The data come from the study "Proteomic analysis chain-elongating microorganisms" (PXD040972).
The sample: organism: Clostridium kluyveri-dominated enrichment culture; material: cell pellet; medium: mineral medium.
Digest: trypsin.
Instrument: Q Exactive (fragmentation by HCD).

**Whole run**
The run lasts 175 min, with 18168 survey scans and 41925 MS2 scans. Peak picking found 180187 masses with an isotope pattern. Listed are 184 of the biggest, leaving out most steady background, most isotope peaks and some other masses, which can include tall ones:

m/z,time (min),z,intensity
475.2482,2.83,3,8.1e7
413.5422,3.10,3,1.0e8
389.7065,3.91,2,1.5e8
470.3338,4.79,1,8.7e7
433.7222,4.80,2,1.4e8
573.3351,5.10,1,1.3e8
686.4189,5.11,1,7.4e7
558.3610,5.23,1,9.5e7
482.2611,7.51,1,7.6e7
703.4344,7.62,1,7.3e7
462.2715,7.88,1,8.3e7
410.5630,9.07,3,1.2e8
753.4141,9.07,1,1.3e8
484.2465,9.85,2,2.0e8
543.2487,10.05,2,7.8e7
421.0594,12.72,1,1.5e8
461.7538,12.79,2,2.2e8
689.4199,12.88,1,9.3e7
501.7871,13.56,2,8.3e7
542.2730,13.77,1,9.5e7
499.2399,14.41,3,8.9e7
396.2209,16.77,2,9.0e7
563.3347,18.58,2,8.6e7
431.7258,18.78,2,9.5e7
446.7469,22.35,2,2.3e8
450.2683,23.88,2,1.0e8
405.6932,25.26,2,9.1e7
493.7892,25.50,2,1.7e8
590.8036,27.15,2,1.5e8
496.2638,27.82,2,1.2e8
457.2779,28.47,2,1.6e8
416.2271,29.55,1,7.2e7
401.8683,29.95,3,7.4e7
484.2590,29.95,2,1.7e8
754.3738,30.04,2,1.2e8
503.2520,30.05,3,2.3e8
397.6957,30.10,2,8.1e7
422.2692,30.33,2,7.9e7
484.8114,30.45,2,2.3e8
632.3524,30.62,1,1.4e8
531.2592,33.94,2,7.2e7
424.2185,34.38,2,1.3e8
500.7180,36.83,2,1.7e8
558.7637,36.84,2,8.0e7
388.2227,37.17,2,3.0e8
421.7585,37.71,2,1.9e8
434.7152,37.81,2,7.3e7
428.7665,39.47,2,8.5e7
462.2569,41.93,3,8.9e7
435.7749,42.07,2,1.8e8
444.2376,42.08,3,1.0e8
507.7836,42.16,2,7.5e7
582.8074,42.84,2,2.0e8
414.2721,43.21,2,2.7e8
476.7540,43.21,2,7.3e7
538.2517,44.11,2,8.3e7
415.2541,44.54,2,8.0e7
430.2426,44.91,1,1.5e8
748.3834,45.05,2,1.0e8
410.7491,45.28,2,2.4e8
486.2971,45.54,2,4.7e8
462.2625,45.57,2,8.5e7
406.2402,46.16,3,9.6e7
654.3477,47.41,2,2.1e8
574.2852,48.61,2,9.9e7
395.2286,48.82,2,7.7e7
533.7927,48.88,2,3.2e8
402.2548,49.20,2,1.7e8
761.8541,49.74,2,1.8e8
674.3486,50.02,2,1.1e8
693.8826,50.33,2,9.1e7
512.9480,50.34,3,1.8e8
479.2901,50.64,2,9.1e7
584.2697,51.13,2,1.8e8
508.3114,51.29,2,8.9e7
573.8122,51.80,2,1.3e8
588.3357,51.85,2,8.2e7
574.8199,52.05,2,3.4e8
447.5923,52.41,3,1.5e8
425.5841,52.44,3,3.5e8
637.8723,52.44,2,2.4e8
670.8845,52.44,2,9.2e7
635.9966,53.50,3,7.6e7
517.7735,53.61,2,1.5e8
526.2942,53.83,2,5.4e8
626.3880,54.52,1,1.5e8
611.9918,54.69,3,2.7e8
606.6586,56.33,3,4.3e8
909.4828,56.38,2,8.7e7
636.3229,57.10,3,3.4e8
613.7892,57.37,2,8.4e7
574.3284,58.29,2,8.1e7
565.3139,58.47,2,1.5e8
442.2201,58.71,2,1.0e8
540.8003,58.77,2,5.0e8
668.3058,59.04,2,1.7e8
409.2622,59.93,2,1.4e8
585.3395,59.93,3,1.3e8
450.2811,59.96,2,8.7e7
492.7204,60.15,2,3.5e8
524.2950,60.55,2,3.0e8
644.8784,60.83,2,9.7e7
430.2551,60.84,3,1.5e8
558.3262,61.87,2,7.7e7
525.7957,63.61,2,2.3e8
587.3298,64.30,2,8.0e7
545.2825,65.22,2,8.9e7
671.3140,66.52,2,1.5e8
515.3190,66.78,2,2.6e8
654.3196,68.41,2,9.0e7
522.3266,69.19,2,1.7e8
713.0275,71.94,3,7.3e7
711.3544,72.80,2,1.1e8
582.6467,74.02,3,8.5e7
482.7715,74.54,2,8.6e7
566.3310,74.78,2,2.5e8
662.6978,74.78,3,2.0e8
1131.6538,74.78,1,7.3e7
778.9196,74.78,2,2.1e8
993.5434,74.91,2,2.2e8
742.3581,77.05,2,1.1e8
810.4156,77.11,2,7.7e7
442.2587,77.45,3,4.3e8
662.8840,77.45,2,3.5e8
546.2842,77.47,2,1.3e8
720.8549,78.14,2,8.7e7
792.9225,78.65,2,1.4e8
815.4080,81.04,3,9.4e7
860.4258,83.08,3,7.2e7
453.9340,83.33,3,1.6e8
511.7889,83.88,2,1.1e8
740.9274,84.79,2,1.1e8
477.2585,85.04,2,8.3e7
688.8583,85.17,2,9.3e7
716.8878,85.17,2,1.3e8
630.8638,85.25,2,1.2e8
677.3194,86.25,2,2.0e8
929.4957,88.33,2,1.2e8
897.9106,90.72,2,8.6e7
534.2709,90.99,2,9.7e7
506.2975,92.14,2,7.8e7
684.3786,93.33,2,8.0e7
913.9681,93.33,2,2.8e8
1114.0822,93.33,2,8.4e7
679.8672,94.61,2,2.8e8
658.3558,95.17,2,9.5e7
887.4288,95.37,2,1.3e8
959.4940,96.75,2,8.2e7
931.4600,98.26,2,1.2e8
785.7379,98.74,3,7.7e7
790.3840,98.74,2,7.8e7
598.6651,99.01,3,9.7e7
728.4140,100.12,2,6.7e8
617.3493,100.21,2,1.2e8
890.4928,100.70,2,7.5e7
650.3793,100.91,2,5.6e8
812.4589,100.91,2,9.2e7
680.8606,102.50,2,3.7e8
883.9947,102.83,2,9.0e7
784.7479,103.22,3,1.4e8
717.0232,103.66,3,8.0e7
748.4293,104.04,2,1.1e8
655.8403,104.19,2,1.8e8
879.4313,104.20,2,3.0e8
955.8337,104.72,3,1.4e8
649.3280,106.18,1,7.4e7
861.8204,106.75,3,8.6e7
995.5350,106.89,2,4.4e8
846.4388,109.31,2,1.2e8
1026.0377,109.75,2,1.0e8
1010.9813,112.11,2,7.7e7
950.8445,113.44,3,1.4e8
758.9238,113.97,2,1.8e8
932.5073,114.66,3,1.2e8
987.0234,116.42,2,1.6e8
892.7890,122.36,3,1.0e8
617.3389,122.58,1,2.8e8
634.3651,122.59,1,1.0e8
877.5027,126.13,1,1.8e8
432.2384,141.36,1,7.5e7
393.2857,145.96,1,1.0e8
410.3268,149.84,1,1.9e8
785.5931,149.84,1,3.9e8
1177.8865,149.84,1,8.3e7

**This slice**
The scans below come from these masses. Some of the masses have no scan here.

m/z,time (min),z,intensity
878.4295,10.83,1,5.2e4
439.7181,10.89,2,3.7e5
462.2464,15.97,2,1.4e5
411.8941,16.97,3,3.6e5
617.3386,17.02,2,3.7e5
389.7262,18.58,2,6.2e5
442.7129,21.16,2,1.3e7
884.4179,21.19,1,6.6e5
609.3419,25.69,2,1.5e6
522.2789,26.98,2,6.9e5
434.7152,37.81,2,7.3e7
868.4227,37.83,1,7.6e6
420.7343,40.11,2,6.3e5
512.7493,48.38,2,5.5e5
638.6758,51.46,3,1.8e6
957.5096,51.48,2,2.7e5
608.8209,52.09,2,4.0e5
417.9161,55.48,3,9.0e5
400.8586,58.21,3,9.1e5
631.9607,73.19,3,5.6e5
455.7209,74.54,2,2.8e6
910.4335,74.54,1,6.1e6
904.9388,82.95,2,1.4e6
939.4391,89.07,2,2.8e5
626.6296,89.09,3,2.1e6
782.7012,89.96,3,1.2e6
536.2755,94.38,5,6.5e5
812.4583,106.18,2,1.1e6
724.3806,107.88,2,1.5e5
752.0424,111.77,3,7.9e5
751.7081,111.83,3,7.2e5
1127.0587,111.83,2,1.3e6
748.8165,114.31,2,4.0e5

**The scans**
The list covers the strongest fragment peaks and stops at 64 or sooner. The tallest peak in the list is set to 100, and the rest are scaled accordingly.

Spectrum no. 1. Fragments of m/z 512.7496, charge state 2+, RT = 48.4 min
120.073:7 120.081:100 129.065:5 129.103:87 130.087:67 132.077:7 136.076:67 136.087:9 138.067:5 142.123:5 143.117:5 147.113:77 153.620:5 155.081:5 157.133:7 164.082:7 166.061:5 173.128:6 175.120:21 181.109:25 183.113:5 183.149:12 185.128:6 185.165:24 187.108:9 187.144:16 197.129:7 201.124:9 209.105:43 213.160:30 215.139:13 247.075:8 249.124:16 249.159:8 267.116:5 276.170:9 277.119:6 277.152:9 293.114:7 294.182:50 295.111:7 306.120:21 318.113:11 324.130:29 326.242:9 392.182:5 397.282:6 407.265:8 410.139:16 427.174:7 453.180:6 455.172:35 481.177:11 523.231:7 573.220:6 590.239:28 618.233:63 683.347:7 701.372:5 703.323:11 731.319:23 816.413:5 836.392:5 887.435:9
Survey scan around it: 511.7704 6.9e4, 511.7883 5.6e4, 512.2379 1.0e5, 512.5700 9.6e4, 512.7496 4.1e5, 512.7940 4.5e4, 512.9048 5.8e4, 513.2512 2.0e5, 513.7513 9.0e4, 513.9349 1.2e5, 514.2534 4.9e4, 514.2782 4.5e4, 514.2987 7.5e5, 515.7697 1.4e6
Possible sequences:
1. HADMYIFK (0.99)
Matched peaks:
120.08,Imm-F
129.10,y1-18
130.09,y1-17
136.08,Imm-Y
147.11,y1
181.11,a2
209.11,b2
247.08,int(DM)
267.12,int(MY-28)
276.17,y2-18
277.15,y2-17
294.18,y2
295.11,int(MY)
306.12,b3-18
318.11,int(ADM)
324.13,b3
407.27,y3
410.14,int(DMY)
427.17,a4
455.17,b4
481.18,int(ADMY)
590.24,a5
618.23,b5
701.37,y5
703.32,a6
731.32,b6
887.44,y7

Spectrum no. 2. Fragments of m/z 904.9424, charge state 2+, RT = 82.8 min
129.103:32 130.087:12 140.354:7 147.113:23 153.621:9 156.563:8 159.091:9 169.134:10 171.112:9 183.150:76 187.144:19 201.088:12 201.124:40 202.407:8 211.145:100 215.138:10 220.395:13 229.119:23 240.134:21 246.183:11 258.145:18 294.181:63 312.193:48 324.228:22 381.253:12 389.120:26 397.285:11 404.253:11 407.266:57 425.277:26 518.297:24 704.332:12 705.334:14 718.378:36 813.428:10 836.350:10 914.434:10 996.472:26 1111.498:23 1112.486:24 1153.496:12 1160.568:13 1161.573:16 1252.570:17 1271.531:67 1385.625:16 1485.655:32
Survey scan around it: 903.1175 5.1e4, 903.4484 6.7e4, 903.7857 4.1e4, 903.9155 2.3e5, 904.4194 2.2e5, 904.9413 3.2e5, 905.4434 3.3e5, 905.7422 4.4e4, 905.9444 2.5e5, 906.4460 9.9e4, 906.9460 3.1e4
Possible sequences: unidentified

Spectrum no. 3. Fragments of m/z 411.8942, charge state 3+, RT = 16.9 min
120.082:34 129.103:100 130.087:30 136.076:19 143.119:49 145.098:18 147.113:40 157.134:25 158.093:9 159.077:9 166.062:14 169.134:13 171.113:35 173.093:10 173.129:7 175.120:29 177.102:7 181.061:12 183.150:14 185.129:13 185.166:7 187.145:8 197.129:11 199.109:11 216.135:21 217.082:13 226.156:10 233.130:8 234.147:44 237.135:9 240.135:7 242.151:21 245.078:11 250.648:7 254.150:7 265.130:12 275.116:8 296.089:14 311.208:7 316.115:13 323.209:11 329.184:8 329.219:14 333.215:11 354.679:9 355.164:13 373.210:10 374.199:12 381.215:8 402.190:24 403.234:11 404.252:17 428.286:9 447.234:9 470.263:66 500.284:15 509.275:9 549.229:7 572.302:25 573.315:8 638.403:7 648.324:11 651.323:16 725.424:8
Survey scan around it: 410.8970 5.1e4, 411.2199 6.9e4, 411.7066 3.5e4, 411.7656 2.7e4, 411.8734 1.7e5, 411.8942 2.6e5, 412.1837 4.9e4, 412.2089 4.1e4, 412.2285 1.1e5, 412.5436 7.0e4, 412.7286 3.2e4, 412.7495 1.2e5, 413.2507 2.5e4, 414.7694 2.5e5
Possible sequences:
1. SKIVSADEAVSK (0.99)
Matched peaks:
129.10,y1-18
130.09,y1-17
147.11,y1
199.11,b2-17
216.14,b2
234.15,y2
311.21,b3-18
316.12,int(ADE)
329.22,b3
333.22,y3
404.25,y4
428.29,b4
648.32,y6

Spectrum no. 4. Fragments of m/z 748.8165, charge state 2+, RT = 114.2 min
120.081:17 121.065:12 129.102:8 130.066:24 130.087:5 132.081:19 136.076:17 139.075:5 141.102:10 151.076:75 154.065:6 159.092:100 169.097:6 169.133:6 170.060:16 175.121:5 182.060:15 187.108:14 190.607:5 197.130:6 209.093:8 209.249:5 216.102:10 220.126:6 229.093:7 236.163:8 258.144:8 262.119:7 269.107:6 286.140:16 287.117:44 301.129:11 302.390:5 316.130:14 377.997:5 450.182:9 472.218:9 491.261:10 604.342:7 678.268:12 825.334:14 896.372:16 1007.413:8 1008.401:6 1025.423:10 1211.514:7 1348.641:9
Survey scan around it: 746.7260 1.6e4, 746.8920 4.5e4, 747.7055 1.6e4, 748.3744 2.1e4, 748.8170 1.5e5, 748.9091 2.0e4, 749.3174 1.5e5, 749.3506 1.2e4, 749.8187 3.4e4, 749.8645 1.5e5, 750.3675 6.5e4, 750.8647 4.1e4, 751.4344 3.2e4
Possible sequences:
1. DGLWEAFNNYHM (0.99)
Matched peaks:
120.08,Imm-F
136.08,Imm-Y
159.09,Imm-W
229.09,int(NN)
258.14,a3
262.12,int(FN)
269.11,y2-18
286.14,b3
287.12,y2
301.13,int(YH)
316.13,int(WE)
450.18,y3
472.22,b4
678.27,y5
825.33,y6
896.37,y7
1007.41,y8-18
1008.40,y8-17
1025.42,y8
1211.51,y9

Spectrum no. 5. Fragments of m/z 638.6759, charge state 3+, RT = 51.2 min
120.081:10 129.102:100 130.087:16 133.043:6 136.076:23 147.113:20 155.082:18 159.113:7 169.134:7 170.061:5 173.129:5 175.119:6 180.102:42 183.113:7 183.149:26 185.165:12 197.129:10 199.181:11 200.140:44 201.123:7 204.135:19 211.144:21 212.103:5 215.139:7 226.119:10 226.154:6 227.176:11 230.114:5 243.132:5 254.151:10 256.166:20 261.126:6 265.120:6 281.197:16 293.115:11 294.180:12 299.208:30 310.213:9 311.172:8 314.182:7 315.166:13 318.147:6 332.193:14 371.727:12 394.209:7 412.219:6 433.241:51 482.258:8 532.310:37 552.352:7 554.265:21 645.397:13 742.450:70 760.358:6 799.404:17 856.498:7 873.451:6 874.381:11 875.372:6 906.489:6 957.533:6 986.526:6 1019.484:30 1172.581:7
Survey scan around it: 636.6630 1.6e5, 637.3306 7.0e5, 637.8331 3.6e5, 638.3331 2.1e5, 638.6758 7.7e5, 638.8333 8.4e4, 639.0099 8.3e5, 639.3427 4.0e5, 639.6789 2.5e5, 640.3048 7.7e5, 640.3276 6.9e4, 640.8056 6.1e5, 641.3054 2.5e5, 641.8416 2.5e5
Possible sequences:
1. AKVPGVGTSC[Carbamidomethyl]TNPLVTQGK (0.99)
Matched peaks:
129.10,y1-18
130.09,y1-17
133.04,Imm-C(cam)
147.11,y1
155.08,int(PG)
169.13,int(VP-28)
173.13,int(VT-28)
183.11,b2-17
183.15,int(PL-28)
197.13,int(VP)
200.14,b2
201.12,int(VT)
204.14,y2
211.14,int(PL)
212.10,int(NP)
230.11,int(TQ)
254.15,int(VPG)
281.20,b3-18
299.21,b3
310.21,int(PLV)
311.17,int(PGVG)
314.18,y3-18
315.17,y3-17
332.19,y3
371.73,y7(2+)
412.22,int(PGVGT)
433.24,y4
532.31,y5
552.35,b6
645.40,y6
742.45,y7
799.40,y16-18(2+)
856.50,y8
957.53,y9
1172.58,b12

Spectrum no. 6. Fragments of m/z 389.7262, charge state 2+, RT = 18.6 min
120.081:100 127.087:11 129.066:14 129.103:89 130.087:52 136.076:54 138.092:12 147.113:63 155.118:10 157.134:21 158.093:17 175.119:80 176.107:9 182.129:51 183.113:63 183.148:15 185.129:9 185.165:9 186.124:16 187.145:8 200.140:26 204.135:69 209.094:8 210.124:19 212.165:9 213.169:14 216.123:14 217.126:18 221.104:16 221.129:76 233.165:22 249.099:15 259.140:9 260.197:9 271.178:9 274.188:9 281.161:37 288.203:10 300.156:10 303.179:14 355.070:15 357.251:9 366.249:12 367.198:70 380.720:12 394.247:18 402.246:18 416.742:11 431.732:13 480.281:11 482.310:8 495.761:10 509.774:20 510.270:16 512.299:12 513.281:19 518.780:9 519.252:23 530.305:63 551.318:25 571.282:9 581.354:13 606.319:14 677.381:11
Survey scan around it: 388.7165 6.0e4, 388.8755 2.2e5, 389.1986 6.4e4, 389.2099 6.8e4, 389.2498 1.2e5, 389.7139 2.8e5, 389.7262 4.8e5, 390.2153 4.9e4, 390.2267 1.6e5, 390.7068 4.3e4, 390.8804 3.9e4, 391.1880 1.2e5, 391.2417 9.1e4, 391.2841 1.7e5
Possible sequences:
1. QVAIYGK (0.98)
Matched peaks:
129.10,y1-18
130.09,y1-17
136.08,Imm-Y
147.11,y1
186.12,y2-18
200.14,a2
204.14,y2
210.12,b2-18
271.18,a3
281.16,b3-18
367.20,y3
380.72,prec-18(2+)
394.25,b4-18
480.28,y4
551.32,y5

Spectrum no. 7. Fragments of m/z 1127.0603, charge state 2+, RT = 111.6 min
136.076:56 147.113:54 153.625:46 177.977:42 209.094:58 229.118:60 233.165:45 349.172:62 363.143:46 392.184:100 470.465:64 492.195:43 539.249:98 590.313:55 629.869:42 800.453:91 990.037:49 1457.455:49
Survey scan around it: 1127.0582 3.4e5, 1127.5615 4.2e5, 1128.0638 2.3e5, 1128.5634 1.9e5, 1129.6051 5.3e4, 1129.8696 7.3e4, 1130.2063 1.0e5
Possible sequences:
1. VEYFIVNGLEC[Carbamidomethyl]EPLLQSDK (0.90)
Matched peaks:
136.08,Imm-Y
147.11,y1
229.12,b2
349.17,y3
392.18,b3
539.25,b4
590.31,y5
800.45,y7

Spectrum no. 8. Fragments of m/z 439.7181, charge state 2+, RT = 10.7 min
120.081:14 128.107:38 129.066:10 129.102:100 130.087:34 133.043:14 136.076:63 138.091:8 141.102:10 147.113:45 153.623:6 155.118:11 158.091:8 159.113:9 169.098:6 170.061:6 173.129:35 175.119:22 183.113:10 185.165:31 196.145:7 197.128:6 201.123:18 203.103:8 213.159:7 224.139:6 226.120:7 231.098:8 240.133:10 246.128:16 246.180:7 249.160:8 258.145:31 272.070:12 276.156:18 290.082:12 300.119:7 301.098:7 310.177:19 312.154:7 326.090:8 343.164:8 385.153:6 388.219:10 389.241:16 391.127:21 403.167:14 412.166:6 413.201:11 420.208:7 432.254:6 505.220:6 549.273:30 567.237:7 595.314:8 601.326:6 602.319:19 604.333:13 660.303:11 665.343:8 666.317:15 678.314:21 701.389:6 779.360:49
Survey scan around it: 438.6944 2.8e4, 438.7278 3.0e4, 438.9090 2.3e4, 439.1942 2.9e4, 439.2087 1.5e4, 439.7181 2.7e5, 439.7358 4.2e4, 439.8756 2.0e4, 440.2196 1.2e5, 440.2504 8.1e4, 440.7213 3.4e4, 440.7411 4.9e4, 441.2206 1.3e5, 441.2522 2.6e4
Possible sequences:
1. VTEC[Carbamidomethyl]IEK (0.98)
Matched peaks:
129.10,y1-18
130.09,y1-17
133.04,Imm-C(cam)
147.11,y1
173.13,a2
183.11,b2-18
201.12,b2
258.15,y2-18
276.16,y2
312.15,b3-18
385.15,int(EC[Carbamidomethyl]I-18)
389.24,y3
391.13,int(TEC[Carbamidomethyl])
403.17,int(EC[Carbamidomethyl]I)
549.27,y4
660.30,y5-18
678.31,y5
779.36,y6

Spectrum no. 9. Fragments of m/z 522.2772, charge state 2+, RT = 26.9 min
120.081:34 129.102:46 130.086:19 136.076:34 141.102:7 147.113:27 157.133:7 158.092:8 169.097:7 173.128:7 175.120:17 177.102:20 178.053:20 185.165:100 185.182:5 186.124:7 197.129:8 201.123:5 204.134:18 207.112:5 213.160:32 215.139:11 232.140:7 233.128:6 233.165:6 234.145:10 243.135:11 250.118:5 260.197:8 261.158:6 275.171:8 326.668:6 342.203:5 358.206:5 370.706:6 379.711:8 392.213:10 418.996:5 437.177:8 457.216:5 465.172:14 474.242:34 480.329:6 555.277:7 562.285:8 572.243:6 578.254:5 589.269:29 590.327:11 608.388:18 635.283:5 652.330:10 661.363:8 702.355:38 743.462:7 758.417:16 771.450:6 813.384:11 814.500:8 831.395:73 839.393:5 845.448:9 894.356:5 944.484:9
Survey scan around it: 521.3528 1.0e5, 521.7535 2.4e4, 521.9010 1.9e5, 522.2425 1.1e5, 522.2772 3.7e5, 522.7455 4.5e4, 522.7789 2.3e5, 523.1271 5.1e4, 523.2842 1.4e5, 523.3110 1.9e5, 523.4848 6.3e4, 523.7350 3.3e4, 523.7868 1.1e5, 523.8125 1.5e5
Possible sequences:
1. VIEIDNQGR (0.99)
Matched peaks:
158.09,y1-17
175.12,y1
185.17,a2
213.16,b2
215.14,int(IE-28)
232.14,y2
243.14,int(IE)
342.20,b3
457.22,y4-17
474.24,y4
572.24,y5-17
589.27,y5
702.36,y6
813.38,y7-18
831.40,y7
944.48,y8

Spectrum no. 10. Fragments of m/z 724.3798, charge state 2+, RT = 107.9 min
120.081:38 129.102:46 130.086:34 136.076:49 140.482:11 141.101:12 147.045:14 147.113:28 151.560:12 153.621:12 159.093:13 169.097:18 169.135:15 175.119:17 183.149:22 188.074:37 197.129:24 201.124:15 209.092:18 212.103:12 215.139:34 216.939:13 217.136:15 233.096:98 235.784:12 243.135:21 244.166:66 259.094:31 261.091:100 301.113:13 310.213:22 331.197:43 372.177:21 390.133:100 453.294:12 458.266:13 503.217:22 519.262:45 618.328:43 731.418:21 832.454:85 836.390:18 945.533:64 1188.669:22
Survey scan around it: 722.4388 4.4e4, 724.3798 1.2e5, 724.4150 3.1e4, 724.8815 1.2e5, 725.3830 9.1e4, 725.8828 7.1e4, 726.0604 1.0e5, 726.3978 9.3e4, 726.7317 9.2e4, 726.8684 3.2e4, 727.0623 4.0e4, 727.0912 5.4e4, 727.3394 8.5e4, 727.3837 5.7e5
Possible sequences:
1. MEELLTLVGMSPK (0.99)
Matched peaks:
129.10,y1-18
130.09,y1-17
147.11,y1
197.13,int(LT-18)
215.14,int(LT)
233.10,a2
243.14,int(EL)
244.17,y2
259.09,int(EE)
261.09,b2
331.20,y3
372.18,int(EEL)
390.13,b3
503.22,b4
519.26,y5
618.33,y6
731.42,y7
832.45,y8
945.53,y9

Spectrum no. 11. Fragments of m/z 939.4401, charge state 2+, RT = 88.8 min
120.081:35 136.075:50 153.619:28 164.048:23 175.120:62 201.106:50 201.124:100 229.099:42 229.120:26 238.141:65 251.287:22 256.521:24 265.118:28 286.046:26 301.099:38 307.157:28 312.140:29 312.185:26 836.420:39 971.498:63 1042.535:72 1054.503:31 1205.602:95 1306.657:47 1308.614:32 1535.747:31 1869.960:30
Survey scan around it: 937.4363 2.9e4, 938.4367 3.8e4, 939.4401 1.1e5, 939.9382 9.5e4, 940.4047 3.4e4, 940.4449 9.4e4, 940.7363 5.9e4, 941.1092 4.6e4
Possible sequences:
1. DIDPMTYAYYQDVKR (0.90)
Matched peaks:
136.08,Imm-Y
175.12,y1
201.12,a2
229.12,b2
265.12,int(TY)
971.50,y7
1042.54,y8
1205.60,y9
1306.66,y10

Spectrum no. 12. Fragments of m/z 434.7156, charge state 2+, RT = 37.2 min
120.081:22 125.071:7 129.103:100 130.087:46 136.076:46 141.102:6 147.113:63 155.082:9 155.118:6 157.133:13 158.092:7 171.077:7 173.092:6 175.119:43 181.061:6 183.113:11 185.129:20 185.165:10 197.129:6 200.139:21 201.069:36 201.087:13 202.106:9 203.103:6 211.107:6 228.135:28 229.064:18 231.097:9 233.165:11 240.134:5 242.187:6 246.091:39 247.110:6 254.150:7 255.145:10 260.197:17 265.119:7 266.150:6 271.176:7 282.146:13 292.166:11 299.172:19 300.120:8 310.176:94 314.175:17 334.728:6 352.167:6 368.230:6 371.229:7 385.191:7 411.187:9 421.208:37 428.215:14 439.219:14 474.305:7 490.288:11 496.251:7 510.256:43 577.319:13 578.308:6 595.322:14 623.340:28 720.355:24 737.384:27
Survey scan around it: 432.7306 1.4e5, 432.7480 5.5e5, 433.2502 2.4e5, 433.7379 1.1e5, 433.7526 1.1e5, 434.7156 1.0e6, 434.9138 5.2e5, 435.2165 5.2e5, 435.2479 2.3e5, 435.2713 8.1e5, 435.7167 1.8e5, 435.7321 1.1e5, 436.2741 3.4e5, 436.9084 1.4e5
Possible sequences:
1. MNLAEYK (0.99)
Matched peaks:
129.10,y1-18
130.09,y1-17
136.08,Imm-Y
147.11,y1
157.13,int(LA-28)
173.09,int(AE-28)
185.13,int(LA)
200.14,int(NL-28)
201.09,int(AE)
228.14,int(NL)
229.06,b2-17
246.09,b2
292.17,y2-18
299.17,int(NLA)
310.18,y2
421.21,y3-18
428.22,int(NLAE)
439.22,y3
510.26,y4
623.34,y5
720.36,y6-17
737.38,y6

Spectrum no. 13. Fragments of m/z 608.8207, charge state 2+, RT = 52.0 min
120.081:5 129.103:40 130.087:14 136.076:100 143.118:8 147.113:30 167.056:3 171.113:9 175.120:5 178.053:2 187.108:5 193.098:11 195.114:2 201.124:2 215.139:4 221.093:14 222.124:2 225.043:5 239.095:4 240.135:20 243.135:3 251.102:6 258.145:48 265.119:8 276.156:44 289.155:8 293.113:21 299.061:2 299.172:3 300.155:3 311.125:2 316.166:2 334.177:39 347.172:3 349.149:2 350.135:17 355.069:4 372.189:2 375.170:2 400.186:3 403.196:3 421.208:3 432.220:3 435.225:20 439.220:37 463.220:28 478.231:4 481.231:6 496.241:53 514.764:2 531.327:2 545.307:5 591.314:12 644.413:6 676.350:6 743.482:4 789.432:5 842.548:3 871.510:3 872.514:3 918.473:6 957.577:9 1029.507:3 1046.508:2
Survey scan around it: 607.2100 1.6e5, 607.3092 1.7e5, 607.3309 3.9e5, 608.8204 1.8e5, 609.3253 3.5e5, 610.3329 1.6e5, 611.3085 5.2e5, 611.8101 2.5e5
Possible sequences:
1. AVQEIMLQER (0.90)
Matched peaks:
143.12,a2
171.11,b2
175.12,y1
299.17,b3
432.22,y3
514.76,y8-18(2+)
545.31,y4
676.35,y5
789.43,y6
918.47,y7
1029.51,y8-17

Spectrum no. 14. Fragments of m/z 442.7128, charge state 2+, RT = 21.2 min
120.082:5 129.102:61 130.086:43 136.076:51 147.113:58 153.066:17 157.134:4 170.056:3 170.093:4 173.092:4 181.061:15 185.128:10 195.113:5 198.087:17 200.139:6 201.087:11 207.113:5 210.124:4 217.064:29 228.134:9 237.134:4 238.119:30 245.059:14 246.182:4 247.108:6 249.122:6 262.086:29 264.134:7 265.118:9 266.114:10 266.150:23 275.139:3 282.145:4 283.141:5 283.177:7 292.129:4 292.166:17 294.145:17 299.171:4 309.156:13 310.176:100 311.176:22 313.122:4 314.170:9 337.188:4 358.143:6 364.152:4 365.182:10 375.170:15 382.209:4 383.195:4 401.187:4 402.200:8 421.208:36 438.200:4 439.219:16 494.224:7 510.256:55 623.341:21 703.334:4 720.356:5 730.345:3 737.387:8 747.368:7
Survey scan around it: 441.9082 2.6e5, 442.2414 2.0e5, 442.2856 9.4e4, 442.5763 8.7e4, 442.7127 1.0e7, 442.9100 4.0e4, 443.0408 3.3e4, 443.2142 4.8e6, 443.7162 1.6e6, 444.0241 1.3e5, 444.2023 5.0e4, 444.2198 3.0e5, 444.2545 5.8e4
Compared with scan 12, the neutral mass is about 15.99 Da heavier. Shared peaks include scan 12's y1, y2, y3, y4, y5 and y6. Moved by the same mass: scan 12's b2 to 262.09.
Possible sequences:
1. M[Oxidation]NLAEYK (0.99)
Matched peaks:
129.10,y1-18
130.09,y1-17
136.08,Imm-Y
147.11,y1
157.13,int(LA-28)
173.09,int(AE-28)
185.13,int(LA)
198.09,b2-64
200.14,int(NL-28)
201.09,int(AE)
228.13,int(NL)
245.06,b2-17
262.09,b2
292.17,y2-18
299.17,int(NLA)
310.18,y2
314.17,int(LAE)
358.14,b3-17
364.15,int(AEY)
375.17,b3
382.21,b4-64
421.21,y3-18
439.22,y3
510.26,y4
623.34,y5
720.36,y6-17
737.39,y6

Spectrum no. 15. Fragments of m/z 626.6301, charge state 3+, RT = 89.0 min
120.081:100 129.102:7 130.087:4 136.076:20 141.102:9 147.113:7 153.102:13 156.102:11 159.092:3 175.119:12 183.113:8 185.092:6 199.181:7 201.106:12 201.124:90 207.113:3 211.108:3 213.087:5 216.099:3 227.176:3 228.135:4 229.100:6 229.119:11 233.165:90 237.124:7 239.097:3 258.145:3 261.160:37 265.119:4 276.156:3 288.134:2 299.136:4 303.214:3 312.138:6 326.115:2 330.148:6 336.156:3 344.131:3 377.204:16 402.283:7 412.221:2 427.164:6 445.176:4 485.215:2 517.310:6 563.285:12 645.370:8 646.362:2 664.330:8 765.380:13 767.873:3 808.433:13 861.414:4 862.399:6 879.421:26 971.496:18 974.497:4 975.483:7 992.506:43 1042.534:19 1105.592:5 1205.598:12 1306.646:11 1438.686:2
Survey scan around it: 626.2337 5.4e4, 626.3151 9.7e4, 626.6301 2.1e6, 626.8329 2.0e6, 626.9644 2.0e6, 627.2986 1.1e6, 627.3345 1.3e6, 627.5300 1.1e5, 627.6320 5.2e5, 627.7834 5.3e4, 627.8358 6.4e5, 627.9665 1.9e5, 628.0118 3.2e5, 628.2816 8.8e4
The same neutral mass as scan 11, in a different charge state and at about the same time. Recurring here: scan 11's b2, y1, y7, y8, y9 and y10.
Possible sequences:
1. DIDPMTYAYYQDVKR (0.99)
Matched peaks:
136.08,Imm-Y
175.12,y1
201.12,a2
211.11,b2-18
229.12,b2
303.21,y2
312.14,int(PMT-18)
330.15,int(PMT)
336.16,int(TYA)
402.28,y3
445.18,int(DPMT)
517.31,y4
645.37,y5
767.87,y12(2+)
808.43,y6
971.50,y7
1042.53,y8
1205.60,y9
1306.65,y10

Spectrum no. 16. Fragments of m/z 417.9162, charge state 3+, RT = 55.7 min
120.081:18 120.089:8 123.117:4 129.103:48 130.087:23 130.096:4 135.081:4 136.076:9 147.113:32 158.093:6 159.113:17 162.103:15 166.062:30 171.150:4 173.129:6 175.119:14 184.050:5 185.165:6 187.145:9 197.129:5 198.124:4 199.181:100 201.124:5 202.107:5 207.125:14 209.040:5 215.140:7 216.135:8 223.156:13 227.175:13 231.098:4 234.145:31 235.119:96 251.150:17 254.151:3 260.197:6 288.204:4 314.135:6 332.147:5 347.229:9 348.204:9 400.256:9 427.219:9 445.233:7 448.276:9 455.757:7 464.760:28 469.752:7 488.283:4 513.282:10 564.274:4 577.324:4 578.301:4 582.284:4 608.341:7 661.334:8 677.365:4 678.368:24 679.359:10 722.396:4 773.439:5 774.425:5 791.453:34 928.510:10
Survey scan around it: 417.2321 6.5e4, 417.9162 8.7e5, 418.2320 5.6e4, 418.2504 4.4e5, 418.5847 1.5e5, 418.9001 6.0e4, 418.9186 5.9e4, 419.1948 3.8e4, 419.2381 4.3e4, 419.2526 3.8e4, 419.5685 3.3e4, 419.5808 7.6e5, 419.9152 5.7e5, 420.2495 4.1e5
Possible sequences:
1. LIPHLTETLSK (0.99)
Matched peaks:
129.10,y1-18
130.09,y1-17
147.11,y1
173.13,int(LS-28)
187.15,int(LT-28)
197.13,int(LT-18)
199.18,a2
201.12,int(LS)
207.13,int(PH-28)
215.14,int(LT)
216.14,y2-18
223.16,int(HL-28)
227.18,b2
231.10,int(TE)
234.15,y2
235.12,int(PH)
251.15,int(HL)
314.14,int(TET-18)
332.15,int(TET)
347.23,y3
348.20,int(IPH)
445.23,int(LTET)
448.28,y4
455.76,y8-18(2+)
464.76,y8(2+)
513.28,y9(2+)
577.32,y5
661.33,y6-17
678.37,y6
773.44,y7-18
774.43,y7-17
791.45,y7
928.51,y8

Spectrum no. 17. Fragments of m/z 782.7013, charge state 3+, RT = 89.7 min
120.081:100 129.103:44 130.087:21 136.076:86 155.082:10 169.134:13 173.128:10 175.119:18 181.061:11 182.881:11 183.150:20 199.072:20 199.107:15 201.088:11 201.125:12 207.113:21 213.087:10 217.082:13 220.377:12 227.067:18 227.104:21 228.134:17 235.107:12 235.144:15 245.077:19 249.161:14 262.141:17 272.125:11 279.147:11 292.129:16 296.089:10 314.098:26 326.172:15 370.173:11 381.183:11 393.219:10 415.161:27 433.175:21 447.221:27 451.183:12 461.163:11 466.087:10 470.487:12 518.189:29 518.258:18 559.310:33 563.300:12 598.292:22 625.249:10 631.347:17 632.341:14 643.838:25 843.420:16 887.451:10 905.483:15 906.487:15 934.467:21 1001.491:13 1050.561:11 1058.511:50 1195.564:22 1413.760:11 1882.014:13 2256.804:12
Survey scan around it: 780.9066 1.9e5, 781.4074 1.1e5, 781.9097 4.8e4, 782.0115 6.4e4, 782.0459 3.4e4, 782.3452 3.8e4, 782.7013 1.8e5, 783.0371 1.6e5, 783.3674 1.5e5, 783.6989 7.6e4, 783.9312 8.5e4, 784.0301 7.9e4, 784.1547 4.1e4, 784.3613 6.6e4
Possible sequences:
1. EDSFGLYEPIHGSAPDIAGQN[Deamidated]K (0.90)
Matched peaks:
120.08,Imm-F
129.10,y1-18
130.09,y1-17
136.08,Imm-Y
199.11,int(EP-28)
207.11,int(SF-28)
213.09,int(PD)
217.08,a2
227.07,b2-18
227.10,int(EP)
235.11,int(SF)
245.08,b2
262.14,y2
292.13,int(SFG)
314.10,b3-18
326.17,int(PDI)
447.22,y4
461.16,b4-18
518.19,b5-18
518.26,y5
598.29,y12(2+)
631.35,y6
843.42,y8
934.47,y18(2+)
1001.49,y10
1058.51,y11
1195.56,y12

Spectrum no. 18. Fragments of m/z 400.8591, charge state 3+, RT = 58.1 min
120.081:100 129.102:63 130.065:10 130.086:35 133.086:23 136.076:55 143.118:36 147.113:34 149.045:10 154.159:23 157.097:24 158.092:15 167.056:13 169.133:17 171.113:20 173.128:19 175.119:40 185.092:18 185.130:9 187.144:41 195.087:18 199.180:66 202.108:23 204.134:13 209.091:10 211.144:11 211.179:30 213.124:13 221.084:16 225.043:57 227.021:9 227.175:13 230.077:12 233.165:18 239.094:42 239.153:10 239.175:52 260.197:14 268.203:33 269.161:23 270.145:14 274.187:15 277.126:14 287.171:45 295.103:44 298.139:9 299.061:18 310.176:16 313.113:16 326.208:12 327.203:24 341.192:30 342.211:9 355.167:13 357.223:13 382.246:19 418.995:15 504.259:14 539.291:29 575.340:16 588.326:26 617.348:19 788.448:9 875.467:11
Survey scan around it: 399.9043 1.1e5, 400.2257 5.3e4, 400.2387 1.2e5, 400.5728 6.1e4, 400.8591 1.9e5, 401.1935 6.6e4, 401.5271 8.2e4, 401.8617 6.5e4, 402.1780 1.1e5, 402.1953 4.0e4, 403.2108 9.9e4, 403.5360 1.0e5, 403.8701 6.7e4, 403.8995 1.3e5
Possible sequences: not identified

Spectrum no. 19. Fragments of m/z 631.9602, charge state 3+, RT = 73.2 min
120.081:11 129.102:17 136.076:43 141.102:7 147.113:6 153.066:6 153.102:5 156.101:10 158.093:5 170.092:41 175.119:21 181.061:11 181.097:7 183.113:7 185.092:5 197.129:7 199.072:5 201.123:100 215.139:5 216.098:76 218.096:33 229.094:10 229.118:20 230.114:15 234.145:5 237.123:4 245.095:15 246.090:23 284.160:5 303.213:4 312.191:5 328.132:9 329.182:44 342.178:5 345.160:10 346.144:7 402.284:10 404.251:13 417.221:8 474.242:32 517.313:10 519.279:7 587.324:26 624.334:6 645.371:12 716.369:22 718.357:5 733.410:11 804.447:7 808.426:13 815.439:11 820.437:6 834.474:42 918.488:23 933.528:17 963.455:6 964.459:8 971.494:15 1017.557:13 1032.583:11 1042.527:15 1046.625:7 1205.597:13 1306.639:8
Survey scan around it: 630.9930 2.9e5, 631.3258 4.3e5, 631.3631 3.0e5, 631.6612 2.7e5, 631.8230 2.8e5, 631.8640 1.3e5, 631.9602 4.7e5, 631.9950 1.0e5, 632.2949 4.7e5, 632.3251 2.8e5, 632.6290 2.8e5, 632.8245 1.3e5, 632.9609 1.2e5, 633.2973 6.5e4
Relative to scan 15, this peptide measures about 15.99 Da heavier. Recurring here: that scan's y3, y4, y5, y6, y7, y8, y9 and y10.
Possible sequences:
1. DIDPM[Oxidation]TYAYYQDVKR (0.99)
Matched peaks:
136.08,Imm-Y
158.09,y1-17
175.12,y1
201.12,a2
229.12,b2
303.21,y2
328.13,int(PM[Oxidation]T-18)
346.14,int(PM[Oxidation]T)
402.28,y3
517.31,y4
645.37,y5
808.43,y6
971.49,y7
1042.53,y8
1205.60,y9
1306.64,y10
Probable co-eluting peptide: NMVNATIDGLSK [z=2] - y1 147.11, y2 234.15, b2 246.09, b3 345.16, y4 404.25, y5 519.28, y7 733.41, y8 804.45, y9 918.49, y10 1017.56

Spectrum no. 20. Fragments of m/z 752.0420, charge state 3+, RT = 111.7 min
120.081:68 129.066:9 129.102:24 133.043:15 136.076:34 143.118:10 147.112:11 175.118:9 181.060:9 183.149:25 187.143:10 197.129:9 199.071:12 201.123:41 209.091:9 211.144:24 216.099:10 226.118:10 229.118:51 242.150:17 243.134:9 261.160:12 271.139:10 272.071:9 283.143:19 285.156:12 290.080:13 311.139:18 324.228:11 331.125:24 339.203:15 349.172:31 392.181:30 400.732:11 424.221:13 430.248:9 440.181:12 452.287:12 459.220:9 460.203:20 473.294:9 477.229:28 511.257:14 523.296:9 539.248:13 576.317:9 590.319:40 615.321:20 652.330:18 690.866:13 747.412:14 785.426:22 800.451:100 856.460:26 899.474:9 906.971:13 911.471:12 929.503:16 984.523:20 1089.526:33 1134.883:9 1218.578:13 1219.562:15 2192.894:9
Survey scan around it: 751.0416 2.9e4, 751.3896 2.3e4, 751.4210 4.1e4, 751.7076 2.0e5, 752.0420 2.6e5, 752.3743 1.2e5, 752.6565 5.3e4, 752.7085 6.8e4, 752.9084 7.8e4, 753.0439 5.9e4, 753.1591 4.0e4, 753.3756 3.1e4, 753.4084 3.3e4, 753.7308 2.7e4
Possible sequences:
1. VEYFIVNGLEC[Carbamidomethyl]EPLLQSDK picked at isotope +1 (0.90)
2. VEYFIVN[Deamidated]GLEC[Carbamidomethyl]EPLLQSDK (0.05)
Deamidation and a 13C precursor both add about 1 Da.
Matched peaks (top candidate):
120.08,Imm-F
129.10,y1-18
133.04,Imm-C(cam)
136.08,Imm-Y
147.11,y1
183.15,int(PL-28)
201.12,a2
211.14,int(PL)
216.10,int(QS)
229.12,b2
242.15,int(LQ)
243.13,int(LE)
261.16,int(FI)
271.14,int(VNG)
272.07,int(EC[Carbamidomethyl]-18)
283.14,int(YF-28)
285.16,int(NGL)
290.08,int(EC[Carbamidomethyl])
311.14,int(YF)
324.23,int(PLL)
331.13,int(QSD)
349.17,y3
392.18,b3
400.73,y7(2+)
424.22,int(YFI)
440.18,int(EYF)
452.29,int(PLLQ)
459.22,y4-18
460.20,y4-17
477.23,y4
511.26,a4
539.25,b4
590.32,y5
652.33,b5
800.45,y7
911.47,y8-18
929.50,y8
1089.53,y9
1218.58,y10

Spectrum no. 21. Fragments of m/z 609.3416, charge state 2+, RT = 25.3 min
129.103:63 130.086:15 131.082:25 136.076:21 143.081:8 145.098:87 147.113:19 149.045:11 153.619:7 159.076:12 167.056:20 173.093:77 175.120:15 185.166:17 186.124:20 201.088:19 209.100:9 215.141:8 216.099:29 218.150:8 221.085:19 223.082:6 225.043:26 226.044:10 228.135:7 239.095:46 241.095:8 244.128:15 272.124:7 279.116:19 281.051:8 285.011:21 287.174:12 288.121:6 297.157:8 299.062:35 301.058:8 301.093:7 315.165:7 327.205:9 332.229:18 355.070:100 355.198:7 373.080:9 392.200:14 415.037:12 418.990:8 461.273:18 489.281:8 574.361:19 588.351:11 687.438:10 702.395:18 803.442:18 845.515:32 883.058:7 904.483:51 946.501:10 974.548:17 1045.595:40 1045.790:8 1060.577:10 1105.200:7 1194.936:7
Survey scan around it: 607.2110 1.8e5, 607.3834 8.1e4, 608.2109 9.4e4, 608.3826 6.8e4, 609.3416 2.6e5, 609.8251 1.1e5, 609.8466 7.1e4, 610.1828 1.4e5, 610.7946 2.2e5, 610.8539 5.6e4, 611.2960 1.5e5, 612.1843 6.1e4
Possible sequences:
1. TAAESAILEGKK (0.99)
Matched peaks:
129.10,y1-18
130.09,y1-17
145.10,a2
147.11,y1
173.09,b2
244.13,b3
272.12,int(AAE)
288.12,int(AES)
297.16,int(EGK-18)
315.17,int(EGK)
332.23,y3
461.27,y4
574.36,y5
687.44,y6
845.52,y8
974.55,y9
1045.60,y10

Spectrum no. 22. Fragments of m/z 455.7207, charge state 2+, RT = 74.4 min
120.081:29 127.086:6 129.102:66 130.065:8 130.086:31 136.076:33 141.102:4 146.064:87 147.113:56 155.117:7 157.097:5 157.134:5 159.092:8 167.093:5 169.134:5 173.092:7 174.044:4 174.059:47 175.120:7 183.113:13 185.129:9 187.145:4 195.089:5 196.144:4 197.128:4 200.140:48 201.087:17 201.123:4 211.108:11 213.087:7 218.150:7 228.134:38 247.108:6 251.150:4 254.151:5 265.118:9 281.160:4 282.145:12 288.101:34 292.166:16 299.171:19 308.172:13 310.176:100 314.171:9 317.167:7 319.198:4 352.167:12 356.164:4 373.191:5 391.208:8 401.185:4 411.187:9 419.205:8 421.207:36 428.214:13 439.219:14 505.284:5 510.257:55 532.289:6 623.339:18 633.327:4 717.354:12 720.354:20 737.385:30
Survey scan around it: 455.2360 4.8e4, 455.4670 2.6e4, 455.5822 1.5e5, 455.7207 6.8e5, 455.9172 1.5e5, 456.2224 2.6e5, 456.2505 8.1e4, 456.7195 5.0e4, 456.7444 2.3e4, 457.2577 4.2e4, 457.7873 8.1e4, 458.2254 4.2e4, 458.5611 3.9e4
Compared with scan 12, the neutral mass is about 42.01 Da heavier. Shared peaks include scan 12's y1, y2, y3, y4, y5 and y6. Shifted by that mass: scan 12's b2 to 288.10.
Possible sequences:
1. [Acetyl]-MNLAEYK (0.99)
Matched peaks:
129.10,y1-18
130.09,y1-17
136.08,Imm-Y
146.06,a1
147.11,y1
157.13,int(LA-28)
173.09,int(AE-28)
174.06,b1
185.13,int(LA)
200.14,int(NL-28)
201.09,int(AE)
228.13,int(NL)
288.10,b2
292.17,y2-18
299.17,int(NLA)
310.18,y2
314.17,int(LAE)
373.19,a3
401.19,b3
421.21,y3-18
428.21,int(NLAE)
439.22,y3
510.26,y4
623.34,y5
720.35,y6-17
737.39,y6

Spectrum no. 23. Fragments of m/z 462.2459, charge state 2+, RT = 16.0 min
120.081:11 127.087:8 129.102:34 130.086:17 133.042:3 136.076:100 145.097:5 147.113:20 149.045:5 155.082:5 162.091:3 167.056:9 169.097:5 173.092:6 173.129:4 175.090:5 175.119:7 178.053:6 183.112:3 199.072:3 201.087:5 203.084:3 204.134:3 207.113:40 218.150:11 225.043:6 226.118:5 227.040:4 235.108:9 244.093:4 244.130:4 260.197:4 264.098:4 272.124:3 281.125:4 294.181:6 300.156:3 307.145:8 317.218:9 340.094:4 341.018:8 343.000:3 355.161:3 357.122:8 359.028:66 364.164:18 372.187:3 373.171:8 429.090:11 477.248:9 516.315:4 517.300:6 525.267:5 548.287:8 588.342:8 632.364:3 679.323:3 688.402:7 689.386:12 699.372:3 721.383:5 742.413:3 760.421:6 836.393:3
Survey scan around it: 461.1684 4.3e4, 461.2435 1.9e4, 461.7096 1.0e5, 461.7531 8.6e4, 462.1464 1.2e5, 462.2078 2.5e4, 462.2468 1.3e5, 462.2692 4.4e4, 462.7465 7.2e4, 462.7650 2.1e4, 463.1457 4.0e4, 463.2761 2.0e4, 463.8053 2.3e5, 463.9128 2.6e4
Possible sequences:
1. YATAAQ[Deamidated]VAK (0.98)
Matched peaks:
129.10,y1-18
130.09,y1-17
136.08,Imm-Y
147.11,y1
207.11,a2
218.15,y2
226.12,int(ATA-18)
235.11,b2
244.13,int(ATA)
272.12,int(AAQ[Deamidated])
300.16,int(AQ[Deamidated]V)
317.22,y3
373.17,int(TAAQ[Deamidated])
517.30,y5
588.34,y6
689.39,y7
742.41,y8-18
760.42,y8

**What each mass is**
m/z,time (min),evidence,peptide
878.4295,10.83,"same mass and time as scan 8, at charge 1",VTEC[Carbamidomethyl]IEK
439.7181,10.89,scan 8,VTEC[Carbamidomethyl]IEK
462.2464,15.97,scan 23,YATAAQ[Deamidated]VAK
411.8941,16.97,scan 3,SKIVSADEAVSK
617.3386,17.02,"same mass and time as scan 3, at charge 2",SKIVSADEAVSK
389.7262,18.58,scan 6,QVAIYGK
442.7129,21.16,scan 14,M[Oxidation]NLAEYK
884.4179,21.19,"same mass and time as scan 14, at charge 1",M[Oxidation]NLAEYK
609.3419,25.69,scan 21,TAAESAILEGKK
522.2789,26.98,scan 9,VIEIDNQGR
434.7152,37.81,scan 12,MNLAEYK
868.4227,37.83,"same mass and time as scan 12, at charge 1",MNLAEYK
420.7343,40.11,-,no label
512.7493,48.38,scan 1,HADMYIFK
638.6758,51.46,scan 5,AKVPGVGTSC[Carbamidomethyl]TNPLVTQGK
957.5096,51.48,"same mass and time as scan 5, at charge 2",AKVPGVGTSC[Carbamidomethyl]TNPLVTQGK
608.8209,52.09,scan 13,AVQEIMLQER
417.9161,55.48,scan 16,LIPHLTETLSK
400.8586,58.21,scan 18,no label
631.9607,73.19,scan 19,DIDPM[Oxidation]TYAYYQDVKR
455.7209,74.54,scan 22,[Acetyl]-MNLAEYK
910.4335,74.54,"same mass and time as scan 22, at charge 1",[Acetyl]-MNLAEYK
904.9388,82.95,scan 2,no label
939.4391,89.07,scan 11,DIDPMTYAYYQDVKR
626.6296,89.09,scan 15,DIDPMTYAYYQDVKR
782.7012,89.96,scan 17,EDSFGLYEPIHGSAPDIAGQN[Deamidated]K
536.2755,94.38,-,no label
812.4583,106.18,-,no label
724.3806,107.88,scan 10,MEELLTLVGMSPK
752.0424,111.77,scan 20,VEYFIVNGLEC[Carbamidomethyl]EPLLQSDK picked at isotope +1
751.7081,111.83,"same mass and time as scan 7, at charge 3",VEYFIVNGLEC[Carbamidomethyl]EPLLQSDK
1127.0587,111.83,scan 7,VEYFIVNGLEC[Carbamidomethyl]EPLLQSDK
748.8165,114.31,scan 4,DGLWEAFNNYHM